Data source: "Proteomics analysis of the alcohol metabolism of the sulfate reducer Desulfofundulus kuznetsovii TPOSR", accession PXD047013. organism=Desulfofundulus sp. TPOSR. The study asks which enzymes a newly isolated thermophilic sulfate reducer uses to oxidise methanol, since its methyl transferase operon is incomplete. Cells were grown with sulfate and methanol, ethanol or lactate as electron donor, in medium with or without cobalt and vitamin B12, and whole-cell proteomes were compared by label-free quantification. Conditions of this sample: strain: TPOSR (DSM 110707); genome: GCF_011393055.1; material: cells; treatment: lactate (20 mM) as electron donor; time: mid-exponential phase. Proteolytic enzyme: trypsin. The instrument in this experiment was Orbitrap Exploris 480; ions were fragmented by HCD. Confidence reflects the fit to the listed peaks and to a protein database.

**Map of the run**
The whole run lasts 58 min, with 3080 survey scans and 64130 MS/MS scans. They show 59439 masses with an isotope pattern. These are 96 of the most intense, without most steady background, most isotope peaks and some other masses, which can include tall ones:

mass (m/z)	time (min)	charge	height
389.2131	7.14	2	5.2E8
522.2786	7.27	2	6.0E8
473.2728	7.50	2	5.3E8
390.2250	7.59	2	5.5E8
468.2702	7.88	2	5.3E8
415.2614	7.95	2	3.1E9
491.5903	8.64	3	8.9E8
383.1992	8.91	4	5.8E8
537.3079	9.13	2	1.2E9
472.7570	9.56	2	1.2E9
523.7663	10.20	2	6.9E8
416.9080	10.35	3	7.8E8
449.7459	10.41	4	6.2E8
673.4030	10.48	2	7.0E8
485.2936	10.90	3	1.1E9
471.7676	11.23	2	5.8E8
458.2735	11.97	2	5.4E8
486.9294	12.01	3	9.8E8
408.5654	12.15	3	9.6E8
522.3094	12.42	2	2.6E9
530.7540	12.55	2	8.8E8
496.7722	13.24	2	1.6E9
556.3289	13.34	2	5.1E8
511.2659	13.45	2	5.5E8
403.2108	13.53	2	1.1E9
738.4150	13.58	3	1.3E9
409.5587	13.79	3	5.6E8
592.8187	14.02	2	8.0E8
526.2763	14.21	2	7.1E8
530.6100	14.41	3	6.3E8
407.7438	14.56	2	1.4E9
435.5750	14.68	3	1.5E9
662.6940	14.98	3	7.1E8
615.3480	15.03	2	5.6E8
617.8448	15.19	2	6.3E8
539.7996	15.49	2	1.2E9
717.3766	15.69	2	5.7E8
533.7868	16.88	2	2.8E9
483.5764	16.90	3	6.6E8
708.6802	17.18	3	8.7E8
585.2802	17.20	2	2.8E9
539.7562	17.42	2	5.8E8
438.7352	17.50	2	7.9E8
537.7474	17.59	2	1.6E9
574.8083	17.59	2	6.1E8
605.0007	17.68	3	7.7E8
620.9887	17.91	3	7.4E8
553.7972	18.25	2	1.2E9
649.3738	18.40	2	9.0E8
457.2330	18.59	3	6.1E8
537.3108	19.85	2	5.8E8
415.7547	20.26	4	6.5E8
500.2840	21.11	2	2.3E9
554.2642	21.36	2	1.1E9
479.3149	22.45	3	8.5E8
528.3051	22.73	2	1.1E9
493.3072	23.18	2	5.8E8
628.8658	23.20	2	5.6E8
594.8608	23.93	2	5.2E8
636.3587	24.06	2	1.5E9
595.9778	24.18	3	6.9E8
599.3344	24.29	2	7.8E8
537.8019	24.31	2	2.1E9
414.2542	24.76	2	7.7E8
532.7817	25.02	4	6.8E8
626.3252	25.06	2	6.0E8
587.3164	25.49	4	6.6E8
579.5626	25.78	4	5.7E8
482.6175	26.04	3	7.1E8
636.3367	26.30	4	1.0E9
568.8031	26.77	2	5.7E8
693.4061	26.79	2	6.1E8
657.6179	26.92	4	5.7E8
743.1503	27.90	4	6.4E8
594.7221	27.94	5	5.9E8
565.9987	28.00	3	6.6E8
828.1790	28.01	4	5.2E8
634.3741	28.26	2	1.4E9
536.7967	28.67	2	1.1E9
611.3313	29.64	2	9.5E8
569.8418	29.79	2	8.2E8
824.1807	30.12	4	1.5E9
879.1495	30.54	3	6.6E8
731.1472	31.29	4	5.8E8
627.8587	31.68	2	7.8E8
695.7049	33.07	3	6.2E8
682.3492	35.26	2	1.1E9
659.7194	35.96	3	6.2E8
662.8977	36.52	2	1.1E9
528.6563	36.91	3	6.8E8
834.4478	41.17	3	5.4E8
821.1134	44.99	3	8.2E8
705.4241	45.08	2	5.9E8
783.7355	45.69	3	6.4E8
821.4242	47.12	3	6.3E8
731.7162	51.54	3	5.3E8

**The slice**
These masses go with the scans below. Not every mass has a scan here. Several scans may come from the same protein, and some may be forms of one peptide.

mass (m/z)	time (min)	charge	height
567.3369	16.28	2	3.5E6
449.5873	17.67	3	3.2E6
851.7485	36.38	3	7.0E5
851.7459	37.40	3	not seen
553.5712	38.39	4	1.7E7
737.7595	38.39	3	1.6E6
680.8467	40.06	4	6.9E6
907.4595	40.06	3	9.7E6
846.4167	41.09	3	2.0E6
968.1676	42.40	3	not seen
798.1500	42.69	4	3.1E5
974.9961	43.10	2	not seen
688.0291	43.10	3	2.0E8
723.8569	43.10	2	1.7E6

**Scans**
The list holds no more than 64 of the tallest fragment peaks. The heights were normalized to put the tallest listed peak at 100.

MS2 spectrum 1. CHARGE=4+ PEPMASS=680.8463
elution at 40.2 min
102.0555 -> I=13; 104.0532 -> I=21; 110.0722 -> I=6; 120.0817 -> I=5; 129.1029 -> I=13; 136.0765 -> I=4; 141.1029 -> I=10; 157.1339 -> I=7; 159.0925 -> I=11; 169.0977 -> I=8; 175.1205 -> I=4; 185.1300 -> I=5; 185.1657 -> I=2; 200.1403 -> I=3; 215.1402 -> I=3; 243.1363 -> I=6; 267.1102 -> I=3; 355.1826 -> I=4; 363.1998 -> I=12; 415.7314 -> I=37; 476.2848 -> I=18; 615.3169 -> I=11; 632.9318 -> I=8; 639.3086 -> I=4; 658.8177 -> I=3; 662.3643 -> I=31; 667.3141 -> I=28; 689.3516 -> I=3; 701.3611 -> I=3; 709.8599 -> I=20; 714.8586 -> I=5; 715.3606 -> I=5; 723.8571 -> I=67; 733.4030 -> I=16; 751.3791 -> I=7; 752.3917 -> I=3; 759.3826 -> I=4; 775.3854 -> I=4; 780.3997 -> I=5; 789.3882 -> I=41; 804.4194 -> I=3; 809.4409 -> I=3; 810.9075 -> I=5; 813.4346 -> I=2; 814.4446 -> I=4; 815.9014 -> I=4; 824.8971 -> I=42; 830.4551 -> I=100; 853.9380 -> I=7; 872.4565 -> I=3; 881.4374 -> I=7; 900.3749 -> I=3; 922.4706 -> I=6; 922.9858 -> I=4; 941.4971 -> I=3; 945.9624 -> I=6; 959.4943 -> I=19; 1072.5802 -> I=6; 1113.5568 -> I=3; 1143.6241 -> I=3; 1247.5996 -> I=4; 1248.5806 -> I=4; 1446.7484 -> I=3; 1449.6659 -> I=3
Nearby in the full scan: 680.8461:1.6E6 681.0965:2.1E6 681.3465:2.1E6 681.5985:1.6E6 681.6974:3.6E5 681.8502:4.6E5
First choice: AKGGTEVHFGEYGLMALEPAWITSR 99%
Annotation:
830.4551,y7
723.8571,b14^2
824.8971,b16^2
415.7314,y7^2
662.3643,y5
667.3141,b13^2
104.0532,imm M
959.4943,y8
476.2848,y4
733.4030,y6
102.0555,imm E
363.1998,y3
159.0925,imm W
141.1029,int PA-CO
169.0977,int PA
157.1339,int AL-CO
881.4374,b17^2
1072.5802,y9
945.9624,b18^2
110.0722,imm H
243.1363,int LE
185.1300,int AL
120.0817,imm F
780.3997,b8
714.8586,b14-H2O^2
715.3606,b14-H2O^2 iso1
136.0765,imm Y
175.1205,y1
200.1403,b2
1143.6241,y10
215.1402,int IT
804.4194,y14^2
813.4346,y7-NH3

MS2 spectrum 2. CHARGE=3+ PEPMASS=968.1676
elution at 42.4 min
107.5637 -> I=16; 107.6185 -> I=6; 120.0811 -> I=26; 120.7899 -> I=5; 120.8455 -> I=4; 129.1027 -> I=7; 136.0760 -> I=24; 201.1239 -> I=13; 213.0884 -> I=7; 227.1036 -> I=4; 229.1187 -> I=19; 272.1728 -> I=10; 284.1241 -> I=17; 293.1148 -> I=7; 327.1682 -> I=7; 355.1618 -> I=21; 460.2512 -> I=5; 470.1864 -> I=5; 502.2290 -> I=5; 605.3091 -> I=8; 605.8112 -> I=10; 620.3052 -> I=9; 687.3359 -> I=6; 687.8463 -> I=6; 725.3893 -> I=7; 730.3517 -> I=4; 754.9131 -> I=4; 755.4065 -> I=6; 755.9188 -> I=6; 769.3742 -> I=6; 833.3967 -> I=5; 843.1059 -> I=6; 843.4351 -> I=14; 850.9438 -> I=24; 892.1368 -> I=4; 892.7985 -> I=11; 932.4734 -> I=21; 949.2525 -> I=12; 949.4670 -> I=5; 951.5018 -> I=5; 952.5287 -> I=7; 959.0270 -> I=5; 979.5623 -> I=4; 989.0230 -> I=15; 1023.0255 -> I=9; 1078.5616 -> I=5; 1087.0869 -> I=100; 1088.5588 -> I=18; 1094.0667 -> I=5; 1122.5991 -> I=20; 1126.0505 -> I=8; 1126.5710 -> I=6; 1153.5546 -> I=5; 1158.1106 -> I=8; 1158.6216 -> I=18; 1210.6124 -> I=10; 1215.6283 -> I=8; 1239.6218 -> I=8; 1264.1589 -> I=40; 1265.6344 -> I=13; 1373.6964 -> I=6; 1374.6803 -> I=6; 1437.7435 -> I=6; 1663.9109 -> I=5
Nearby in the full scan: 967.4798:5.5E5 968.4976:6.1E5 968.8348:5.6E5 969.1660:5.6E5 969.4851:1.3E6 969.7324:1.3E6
First choice: DLFPDAAPVIYPGENGLEMIREATRK 90%
Annotation:
1087.0869,y19^2
1264.1589,y23^2
120.0811,imm F
850.9438,y15^2
136.0760,imm Y
355.1618,int PDAA
932.4734,y16^2
1122.5991,y20^2
229.1187,b2
1158.6216,y21^2 iso1
284.1241,int PDA
989.0230,y17^2
843.4351,y23^3 iso1
201.1239,a2
1215.6283,y22^2
1158.1106,y21^2
213.0884,int PD
129.1027,y1-H2O
843.1059,y23^3
1078.5616,y19-NH3^2
730.3517,b7

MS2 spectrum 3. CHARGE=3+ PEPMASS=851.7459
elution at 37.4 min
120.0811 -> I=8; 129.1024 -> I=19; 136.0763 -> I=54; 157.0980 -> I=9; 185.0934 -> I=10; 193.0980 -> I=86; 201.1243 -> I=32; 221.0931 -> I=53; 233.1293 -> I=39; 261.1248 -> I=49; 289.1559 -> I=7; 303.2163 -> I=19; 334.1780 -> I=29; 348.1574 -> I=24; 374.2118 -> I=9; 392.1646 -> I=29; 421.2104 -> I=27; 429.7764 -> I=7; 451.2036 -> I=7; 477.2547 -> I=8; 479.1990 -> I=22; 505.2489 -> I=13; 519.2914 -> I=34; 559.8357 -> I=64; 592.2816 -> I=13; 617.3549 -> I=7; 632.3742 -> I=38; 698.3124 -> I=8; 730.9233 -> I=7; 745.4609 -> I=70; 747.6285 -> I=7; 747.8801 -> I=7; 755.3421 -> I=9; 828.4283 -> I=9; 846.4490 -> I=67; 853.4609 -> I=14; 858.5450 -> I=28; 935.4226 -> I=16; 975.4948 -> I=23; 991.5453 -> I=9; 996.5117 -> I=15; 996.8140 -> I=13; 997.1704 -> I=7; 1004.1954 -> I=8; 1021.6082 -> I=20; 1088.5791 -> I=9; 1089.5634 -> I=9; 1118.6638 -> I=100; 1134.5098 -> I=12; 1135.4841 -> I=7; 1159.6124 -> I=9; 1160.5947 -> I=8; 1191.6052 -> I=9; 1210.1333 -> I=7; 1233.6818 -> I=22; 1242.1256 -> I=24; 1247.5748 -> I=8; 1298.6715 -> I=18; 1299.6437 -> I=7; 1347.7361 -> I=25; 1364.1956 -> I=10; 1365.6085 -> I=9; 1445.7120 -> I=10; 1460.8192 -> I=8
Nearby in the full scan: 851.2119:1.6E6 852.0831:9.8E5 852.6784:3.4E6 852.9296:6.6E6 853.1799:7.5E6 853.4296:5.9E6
First choice: GGTEVHFGEYGLM[Oxidation]ALEPAW[Oxidation]ITSR 35%; other 65%
Annotation:
846.4490,y7
136.0763,imm Y
975.4948,y8
1159.6124,y10
1088.5791,y9
1247.5748,b12
120.0811,imm F

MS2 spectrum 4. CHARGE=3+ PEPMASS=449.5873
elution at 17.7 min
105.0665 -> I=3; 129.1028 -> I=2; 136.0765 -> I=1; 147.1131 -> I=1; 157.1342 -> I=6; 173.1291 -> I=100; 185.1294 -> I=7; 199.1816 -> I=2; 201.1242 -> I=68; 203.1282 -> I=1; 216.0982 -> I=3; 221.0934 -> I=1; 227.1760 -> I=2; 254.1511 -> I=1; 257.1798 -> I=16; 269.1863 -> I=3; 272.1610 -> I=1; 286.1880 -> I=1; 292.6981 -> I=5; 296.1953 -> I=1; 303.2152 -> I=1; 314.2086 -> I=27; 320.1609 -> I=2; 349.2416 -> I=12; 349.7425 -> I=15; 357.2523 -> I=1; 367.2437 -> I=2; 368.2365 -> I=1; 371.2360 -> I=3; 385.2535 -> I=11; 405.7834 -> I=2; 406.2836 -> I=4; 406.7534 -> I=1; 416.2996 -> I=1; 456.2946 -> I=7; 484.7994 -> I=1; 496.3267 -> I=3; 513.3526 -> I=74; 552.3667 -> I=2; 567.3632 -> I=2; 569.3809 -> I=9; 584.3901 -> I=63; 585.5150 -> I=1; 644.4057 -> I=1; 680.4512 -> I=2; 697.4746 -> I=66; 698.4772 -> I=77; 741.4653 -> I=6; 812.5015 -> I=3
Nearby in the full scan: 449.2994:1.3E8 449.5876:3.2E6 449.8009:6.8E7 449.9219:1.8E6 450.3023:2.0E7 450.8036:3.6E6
First choice: SQYGVAPELVRK 90%
Annotation:
385.2535,y3-NH3
741.4653,y6
371.2360,y6^2
216.0982,b2
812.5015,y7
129.1028,y1-H2O
303.2152,y2
406.7534,y7^2
147.1131,y1
136.0765,imm Y
484.7994,y9^2
644.4057,y5
286.1880,y2-NH3

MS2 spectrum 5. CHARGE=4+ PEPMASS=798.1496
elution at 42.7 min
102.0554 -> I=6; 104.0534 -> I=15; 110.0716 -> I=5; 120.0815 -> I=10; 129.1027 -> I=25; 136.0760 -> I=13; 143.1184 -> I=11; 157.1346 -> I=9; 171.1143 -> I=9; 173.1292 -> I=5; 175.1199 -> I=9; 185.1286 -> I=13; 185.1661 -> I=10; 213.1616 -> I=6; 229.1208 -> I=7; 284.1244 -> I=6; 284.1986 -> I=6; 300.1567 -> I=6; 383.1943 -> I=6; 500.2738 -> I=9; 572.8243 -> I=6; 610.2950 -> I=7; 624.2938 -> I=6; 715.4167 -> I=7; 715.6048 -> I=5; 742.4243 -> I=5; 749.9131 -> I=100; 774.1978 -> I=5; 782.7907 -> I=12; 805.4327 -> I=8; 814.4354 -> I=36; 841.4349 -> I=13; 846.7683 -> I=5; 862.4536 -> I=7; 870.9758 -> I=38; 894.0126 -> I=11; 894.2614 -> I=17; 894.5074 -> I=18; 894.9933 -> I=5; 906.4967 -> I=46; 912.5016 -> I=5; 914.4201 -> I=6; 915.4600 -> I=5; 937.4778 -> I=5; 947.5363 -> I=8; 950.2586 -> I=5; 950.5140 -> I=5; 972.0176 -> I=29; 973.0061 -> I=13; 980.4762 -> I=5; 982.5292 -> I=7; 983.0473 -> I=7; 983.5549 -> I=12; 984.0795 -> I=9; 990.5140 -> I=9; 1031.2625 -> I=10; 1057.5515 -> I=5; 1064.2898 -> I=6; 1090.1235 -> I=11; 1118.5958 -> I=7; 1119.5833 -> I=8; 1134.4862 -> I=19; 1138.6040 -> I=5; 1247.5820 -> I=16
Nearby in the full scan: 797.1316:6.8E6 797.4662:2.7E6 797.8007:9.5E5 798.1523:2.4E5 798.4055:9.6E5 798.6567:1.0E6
First choice: GGTEVHFGEYGLMALEPAWITSRQIEAAR 90%
Annotation:
749.9131,y13^2
906.4967,y16^2
870.9758,y15^2
814.4354,y14^2
972.0176,y17^2
1134.4862,b11
1247.5820,b12
104.0534,imm M
136.0760,imm Y
185.1286,int AL
143.1184,int GL-CO
120.0815,imm F
175.1199,y1
171.1143,int GL
157.1346,int AL-CO
500.2738,y13^3
805.4327,y14-H2O^2
229.1208,int EV
102.0554,imm E
624.2938,b12^2
572.8243,y10^2
110.0716,imm H
1138.6040,y20^2
915.4600,b25^3
912.5016,y8-H2O

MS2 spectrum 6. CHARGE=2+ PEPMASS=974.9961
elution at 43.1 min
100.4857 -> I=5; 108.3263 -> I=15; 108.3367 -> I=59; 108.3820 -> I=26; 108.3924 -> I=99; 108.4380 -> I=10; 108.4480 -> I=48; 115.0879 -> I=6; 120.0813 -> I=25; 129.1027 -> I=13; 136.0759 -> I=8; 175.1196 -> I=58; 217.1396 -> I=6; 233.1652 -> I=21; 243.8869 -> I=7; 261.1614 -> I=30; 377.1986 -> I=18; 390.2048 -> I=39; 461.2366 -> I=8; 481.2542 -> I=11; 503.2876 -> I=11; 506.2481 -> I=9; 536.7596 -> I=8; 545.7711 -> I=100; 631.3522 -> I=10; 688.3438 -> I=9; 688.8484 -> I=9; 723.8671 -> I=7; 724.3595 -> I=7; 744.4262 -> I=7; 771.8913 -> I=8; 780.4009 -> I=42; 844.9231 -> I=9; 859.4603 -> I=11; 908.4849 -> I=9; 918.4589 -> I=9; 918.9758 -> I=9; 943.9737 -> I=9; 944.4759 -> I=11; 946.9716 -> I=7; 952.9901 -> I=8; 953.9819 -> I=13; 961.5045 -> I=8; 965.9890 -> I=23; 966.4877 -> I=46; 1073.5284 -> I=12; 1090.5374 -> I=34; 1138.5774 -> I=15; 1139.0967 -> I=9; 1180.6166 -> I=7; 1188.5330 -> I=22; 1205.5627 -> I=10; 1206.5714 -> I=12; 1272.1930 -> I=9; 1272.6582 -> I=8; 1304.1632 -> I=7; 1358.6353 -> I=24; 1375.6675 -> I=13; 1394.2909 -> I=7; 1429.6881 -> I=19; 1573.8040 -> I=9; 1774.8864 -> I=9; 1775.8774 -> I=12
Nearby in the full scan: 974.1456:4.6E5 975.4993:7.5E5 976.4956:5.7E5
First choice: LFELAGIDEEVAREAMR 99%
Annotation:
545.7711,y9^2
175.1196,y1
966.4877,prec-NH3^2
780.4009,y14^2
390.2048,b3
1090.5374,y9
261.1614,b2
120.0813,imm F
1358.6353,y12-NH3
965.9890,prec-H2O^2
1188.5330,y10-NH3
233.1652,a2
1429.6881,y13-NH3
377.1986,y3
1375.6675,y12
1073.5284,y9-NH3
1206.5714,y10 iso1
1775.8774,b16 iso1
944.4759,y8-NH3
859.4603,b8
503.2876,b4
481.2542,y8^2
1205.5627,y10
631.3522,b6
844.9231,y15^2
506.2481,y4
918.4589,y16^2
688.8484,y12^2 iso1
688.3438,y12^2
1774.8864,b16
536.7596,y9-H2O^2
771.8913,y14-NH3^2
961.5045,y8
744.4262,b7
723.8671,y13^2

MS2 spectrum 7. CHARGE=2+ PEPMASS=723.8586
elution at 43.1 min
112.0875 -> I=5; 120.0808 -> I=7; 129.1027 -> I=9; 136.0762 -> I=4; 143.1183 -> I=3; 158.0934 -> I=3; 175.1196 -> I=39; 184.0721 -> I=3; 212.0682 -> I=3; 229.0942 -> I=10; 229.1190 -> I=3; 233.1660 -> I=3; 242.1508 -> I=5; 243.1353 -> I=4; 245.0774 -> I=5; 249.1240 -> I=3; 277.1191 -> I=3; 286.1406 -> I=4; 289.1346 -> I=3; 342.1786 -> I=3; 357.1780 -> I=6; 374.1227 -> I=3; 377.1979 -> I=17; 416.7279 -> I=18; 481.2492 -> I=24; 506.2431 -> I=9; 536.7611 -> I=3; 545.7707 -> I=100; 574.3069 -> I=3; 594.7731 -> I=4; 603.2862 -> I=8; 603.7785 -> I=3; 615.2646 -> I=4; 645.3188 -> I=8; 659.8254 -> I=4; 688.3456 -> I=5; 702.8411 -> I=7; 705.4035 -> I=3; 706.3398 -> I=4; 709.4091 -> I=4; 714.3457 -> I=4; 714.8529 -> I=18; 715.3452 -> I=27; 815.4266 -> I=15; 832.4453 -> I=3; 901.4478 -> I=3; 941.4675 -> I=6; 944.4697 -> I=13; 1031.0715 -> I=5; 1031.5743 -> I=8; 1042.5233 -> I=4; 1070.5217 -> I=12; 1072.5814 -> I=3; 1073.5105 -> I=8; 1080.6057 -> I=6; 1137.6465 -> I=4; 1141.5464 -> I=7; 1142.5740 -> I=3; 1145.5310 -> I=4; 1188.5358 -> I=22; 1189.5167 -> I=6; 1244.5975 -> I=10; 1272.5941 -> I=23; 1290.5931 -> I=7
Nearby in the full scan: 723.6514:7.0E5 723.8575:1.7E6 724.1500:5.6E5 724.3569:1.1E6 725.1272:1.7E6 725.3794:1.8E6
Against scan 6, this peptide measures about 502.27 Da lighter. Recurring here: scan 6's y1, y3, y4, y8^2 and y9^2. Moved by the same mass: that scan's b7 to 242.1508 (b3 here), b8 to 357.1780 (b4 here), b16 to 1272.5941 (b12 here).
First choice: AGIDEEVAREAMR 99%
Annotation:
545.7707,y9^2
175.1196,y1
715.3452,prec-NH3^2
481.2492,y8^2
1272.5941,b12
1188.5358,y10-NH3
416.7279,y7^2
714.8529,prec-H2O^2
377.1979,y3
815.4266,y7-NH3
944.4697,y8-NH3
1070.5217,b10
1244.5975,a12
506.2431,y4
645.3188,y5-NH3
1073.5105,y9-NH3
603.2862,y10^2
1141.5464,b11
357.1780,b4
941.4675,b9
245.0774,int DE
242.1508,b3
112.0875,imm R-NH3
1042.5233,a10
594.7731,y10-NH3^2
615.2646,b6
286.1406,int GID
659.8254,y11^2
289.1346,y2-NH3
374.1227,int DEE
536.7611,y9-H2O^2
158.0934,y1-NH3
229.1190,int ID
832.4453,y7

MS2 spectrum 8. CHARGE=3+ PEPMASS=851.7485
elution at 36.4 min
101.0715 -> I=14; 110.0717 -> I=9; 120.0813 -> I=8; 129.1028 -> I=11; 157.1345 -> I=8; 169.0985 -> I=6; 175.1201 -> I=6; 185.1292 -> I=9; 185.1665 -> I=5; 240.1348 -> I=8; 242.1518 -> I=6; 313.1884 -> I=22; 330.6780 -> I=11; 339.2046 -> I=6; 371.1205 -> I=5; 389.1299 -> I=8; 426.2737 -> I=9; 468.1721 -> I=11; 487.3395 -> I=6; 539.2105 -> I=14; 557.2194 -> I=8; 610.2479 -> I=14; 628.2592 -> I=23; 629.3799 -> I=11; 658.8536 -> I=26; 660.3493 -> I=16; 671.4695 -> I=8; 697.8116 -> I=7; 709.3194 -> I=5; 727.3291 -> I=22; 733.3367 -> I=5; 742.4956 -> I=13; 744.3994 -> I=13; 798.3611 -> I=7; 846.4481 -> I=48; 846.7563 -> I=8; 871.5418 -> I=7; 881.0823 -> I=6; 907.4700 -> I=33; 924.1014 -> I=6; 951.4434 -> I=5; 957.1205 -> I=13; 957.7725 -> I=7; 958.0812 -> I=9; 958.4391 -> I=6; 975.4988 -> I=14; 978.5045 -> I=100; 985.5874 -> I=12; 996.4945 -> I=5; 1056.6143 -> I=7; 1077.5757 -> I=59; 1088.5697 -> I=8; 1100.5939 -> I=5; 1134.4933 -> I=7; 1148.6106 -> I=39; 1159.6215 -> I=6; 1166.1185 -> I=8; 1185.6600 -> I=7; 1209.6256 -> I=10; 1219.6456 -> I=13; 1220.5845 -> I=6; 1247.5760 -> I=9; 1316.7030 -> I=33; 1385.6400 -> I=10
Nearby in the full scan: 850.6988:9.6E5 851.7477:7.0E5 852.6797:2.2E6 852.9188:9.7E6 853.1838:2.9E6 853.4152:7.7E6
First choice: GGTEVHFGEYGLM[Oxidation]ALEPAW[Oxidation]ITSR 35%; other 65%
Annotation:
846.4481,y7
660.3493,y5-H2O
975.4988,y8
330.6780,y5-H2O^2
1247.5760,b12
110.0717,imm H
120.0813,imm F
1088.5697,y9
1134.4933,b11
697.8116,b13^2
175.1201,y1
1159.6215,y10
733.3367,b14^2

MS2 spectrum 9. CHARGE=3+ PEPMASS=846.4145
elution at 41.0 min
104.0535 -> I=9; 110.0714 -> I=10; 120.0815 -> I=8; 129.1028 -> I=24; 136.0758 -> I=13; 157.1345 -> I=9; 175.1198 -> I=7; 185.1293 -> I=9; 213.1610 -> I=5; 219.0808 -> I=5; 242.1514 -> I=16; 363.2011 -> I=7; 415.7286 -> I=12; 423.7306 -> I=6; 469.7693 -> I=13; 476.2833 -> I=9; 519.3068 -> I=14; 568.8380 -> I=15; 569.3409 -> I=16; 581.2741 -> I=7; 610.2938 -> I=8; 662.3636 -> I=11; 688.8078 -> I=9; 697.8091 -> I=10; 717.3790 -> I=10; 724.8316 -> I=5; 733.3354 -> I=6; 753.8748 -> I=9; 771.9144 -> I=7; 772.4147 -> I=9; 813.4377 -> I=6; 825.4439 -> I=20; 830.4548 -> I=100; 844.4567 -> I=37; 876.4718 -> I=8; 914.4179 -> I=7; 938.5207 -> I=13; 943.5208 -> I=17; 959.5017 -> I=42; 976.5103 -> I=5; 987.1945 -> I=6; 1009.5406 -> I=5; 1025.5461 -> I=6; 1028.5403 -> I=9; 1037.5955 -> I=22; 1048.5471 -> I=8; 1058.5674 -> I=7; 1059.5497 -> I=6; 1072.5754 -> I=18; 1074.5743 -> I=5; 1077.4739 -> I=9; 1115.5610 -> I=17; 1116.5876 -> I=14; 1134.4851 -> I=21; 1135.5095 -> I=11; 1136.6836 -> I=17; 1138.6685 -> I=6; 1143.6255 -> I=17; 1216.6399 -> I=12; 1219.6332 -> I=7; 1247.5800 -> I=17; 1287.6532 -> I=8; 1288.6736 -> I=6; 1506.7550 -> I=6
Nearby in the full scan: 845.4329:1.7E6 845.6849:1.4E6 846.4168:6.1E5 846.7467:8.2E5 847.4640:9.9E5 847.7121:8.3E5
Against scan 1, the neutral mass is about 183.13 Da lighter. Shared peaks include scan 1's y3, y4, y5, y7, y7^2, y8, y9 and y10. Moved by the same mass, divided by the ion's charge: scan 1's b16^2 to 733.3354 (b14^2 here).
First choice: GGTEVHFGEYGLM[Oxidation]ALEPAWITSR 99%
Annotation:
830.4548,y7
959.5017,y8
1134.4851,b11
1072.5754,y9
1143.6255,y10
1247.5800,b12
136.0758,imm Y
415.7286,y7^2
662.3636,y5
697.8091,b13^2
110.0714,imm H
157.1345,int AL-CO
476.2833,y4
104.0535,imm M
185.1293,int AL
688.8078,b13-H2O^2
1077.4739,b10
120.0815,imm F
914.4179,b9
175.1198,y1
363.2011,y3
581.2741,b6
733.3354,b14^2
813.4377,y7-NH3
219.0808,int M[Oxidation]A

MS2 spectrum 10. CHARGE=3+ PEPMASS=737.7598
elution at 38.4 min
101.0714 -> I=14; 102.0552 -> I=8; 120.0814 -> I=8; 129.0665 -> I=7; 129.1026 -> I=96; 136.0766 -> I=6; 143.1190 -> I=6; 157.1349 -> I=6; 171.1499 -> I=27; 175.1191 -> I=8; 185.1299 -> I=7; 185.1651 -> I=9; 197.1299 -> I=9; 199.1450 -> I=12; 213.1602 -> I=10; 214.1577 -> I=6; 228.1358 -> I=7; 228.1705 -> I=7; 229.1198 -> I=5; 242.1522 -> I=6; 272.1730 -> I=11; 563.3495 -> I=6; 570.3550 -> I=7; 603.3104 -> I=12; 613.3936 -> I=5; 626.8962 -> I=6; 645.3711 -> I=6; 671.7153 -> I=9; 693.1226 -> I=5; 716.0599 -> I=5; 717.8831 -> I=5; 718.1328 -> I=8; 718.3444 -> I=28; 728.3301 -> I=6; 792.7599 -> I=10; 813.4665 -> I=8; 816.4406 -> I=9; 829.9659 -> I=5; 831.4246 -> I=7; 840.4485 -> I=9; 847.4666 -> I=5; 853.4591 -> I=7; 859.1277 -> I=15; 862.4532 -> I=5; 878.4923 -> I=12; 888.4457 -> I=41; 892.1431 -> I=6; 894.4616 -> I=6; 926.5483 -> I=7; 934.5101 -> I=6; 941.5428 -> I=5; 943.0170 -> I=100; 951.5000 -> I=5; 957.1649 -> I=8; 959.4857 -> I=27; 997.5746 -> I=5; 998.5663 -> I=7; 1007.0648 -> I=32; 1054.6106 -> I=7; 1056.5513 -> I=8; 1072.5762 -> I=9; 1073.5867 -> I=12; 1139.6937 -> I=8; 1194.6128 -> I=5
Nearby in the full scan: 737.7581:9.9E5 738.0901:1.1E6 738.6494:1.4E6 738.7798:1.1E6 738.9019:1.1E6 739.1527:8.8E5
First choice: VVKPGRILFELAGIDEEVAR 90%
Annotation:
943.0170,y17^2
888.4457,y8
1007.0648,y18^2
718.3444,y6
959.4857,y9
171.1499,a2
101.0714,int AG-CO
199.1450,b2
603.3104,y5
671.7153,y18^3
1072.5762,y10
120.0814,imm F
175.1191,y1
1139.6937,b10
102.0552,imm E
570.3550,b10^2
228.1705,int VK
831.4246,y7
129.0665,int AG
185.1299,int LA
934.5101,y17-NH3^2
242.1522,int LAG
157.1349,int LA-CO
626.8962,b11^2
229.1198,int ID

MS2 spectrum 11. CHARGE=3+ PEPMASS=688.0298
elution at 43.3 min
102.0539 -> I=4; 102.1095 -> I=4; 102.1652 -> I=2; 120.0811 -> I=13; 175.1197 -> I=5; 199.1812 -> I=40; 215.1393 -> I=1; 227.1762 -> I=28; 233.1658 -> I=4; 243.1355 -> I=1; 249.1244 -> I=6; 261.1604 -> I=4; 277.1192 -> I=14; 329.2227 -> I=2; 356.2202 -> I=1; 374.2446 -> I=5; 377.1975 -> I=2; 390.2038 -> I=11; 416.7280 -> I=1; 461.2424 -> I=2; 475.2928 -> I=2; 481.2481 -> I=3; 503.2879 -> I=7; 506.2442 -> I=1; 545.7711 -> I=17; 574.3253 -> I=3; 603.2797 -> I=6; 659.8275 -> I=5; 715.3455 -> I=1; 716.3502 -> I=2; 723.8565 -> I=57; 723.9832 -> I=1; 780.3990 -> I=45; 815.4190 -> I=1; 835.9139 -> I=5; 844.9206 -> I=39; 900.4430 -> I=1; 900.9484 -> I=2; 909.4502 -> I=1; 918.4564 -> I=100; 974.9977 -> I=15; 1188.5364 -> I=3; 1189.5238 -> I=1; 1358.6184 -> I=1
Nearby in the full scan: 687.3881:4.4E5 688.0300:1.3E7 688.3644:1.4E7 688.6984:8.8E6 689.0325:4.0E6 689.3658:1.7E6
Against scan 6, this peptide measures about 113.09 Da heavier. Recurring here: scan 6's y3, y4, y8^2, y9^2, y13^2, y14^2, y15^2 and y16^2. Shifted by that mass: scan 6's b2 to 374.2446 (b3 here), b3 to 503.2879 (b4 here).
First choice: ILFELAGIDEEVAREAMR 99%
Annotation:
918.4564,y16^2
723.8565,y13^2
780.3990,y14^2
199.1812,a2
844.9206,y15^2
227.1762,b2
545.7711,y9^2
974.9977,y17^2
277.1192,int FE
120.0811,imm F
390.2038,int LFE
503.2879,b4
249.1244,int FE-CO
603.2797,y10^2
835.9139,y15-H2O^2
175.1197,y1
659.8275,y11^2
374.2446,b3
102.0539,imm E
233.1658,int LF-CO
261.1604,int LF
1188.5364,y10-NH3
481.2481,y8^2
377.1975,y3
716.3502,y6-NH3
461.2424,int FELA
475.2928,a4
506.2442,y4
815.4190,y7-NH3
243.1355,int EL
909.4502,y16-H2O^2
215.1393,int EL-CO
416.7280,y7^2
715.3455,y13-NH3^2

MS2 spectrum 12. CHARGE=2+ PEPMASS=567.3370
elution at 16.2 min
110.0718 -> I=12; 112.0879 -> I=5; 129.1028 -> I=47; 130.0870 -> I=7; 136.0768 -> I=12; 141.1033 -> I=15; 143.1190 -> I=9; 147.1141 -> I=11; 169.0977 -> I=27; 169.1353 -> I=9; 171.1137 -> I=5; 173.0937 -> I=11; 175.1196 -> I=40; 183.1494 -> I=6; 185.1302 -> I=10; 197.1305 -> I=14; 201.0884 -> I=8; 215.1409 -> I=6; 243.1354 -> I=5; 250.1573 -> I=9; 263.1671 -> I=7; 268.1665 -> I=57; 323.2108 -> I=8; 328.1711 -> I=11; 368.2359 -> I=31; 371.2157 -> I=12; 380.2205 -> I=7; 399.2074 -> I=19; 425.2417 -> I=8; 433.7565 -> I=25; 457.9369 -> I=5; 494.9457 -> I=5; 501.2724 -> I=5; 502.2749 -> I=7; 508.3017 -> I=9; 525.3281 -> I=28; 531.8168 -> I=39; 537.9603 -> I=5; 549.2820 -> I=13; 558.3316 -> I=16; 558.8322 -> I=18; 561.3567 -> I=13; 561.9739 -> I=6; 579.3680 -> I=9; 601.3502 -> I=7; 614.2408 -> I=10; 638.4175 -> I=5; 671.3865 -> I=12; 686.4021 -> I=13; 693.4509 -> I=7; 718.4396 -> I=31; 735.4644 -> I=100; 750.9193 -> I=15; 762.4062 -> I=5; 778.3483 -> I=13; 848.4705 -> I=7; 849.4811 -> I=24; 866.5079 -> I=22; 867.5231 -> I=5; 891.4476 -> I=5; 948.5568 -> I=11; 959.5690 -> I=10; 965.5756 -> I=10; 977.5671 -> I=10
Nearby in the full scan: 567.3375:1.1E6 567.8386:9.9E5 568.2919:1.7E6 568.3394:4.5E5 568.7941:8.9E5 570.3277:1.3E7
First choice: APVMPLPPRR 99%
Annotation:
735.4644,y6
268.1665,b3
175.1196,y1
531.8168,y9^2
368.2359,y6^2
718.4396,y6-NH3
525.3281,y4
169.0977,b2
433.7565,y7^2
849.4811,y7-NH3
866.5079,y7
399.2074,b4
558.8322,prec-H2O^2 iso1
558.3316,prec-H2O^2
141.1033,a2
197.1305,int PV
561.3567,int PLPPR
328.1711,int PVM
948.5568,y8-NH3
965.5756,y8
250.1573,b3-H2O
169.1353,int PV-CO
508.3017,y4-NH3
425.2417,y7-NH3^2
638.4175,y5
112.0879,imm R-NH3

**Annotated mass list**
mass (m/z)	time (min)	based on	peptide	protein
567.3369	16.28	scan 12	APVMPLPPRR	LarA-like N-terminal domain-containing protein (A0A1M6F9H2)
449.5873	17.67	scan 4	SQYGVAPELVRK	LarA-like N-terminal domain-containing protein (A0A1M6F9H2)
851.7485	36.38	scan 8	GGTEVHFGEYGLM[Oxidation]ALEPAW[Oxidation]ITSR (only a guess)	rplP, if the peptide is right
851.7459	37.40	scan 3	GGTEVHFGEYGLM[Oxidation]ALEPAW[Oxidation]ITSR (only a guess)	rplP, if the peptide is right
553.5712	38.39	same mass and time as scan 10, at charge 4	VVKPGRILFELAGIDEEVAR	rplP
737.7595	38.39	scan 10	VVKPGRILFELAGIDEEVAR	rplP
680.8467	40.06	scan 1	AKGGTEVHFGEYGLMALEPAWITSR	rplP
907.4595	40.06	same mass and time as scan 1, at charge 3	AKGGTEVHFGEYGLMALEPAWITSR	rplP
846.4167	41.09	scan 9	GGTEVHFGEYGLM[Oxidation]ALEPAWITSR	rplP
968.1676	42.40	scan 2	DLFPDAAPVIYPGENGLEMIREATRK	LarA-like N-terminal domain-containing protein (A0A1M6F9H2)
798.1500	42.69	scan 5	GGTEVHFGEYGLMALEPAWITSRQIEAAR	rplP
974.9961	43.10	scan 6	LFELAGIDEEVAREAMR	rplP
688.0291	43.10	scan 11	ILFELAGIDEEVAREAMR	rplP
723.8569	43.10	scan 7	AGIDEEVAREAMR	rplP

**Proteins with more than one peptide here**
- Scans 1, 5, 6, 7, 9, 10 and 11: 7 peptides of Large ribosomal subunit protein uL16 (rplP, A0A1M6G8I8, Desulfofundulus thermosubterraneus). These scans cover residues 22-52 and 97-120 of its 142 residues. Scans 3 and 8 may belong here too.
- Scans 2, 4 and 12: 3 peptides of LarA-like N-terminal domain-containing protein (SAMN02745219_01411, A0A1M6F9H2, Desulfofundulus thermosubterraneus). These scans cover residues 4-25 and 40-65 of its 480 residues.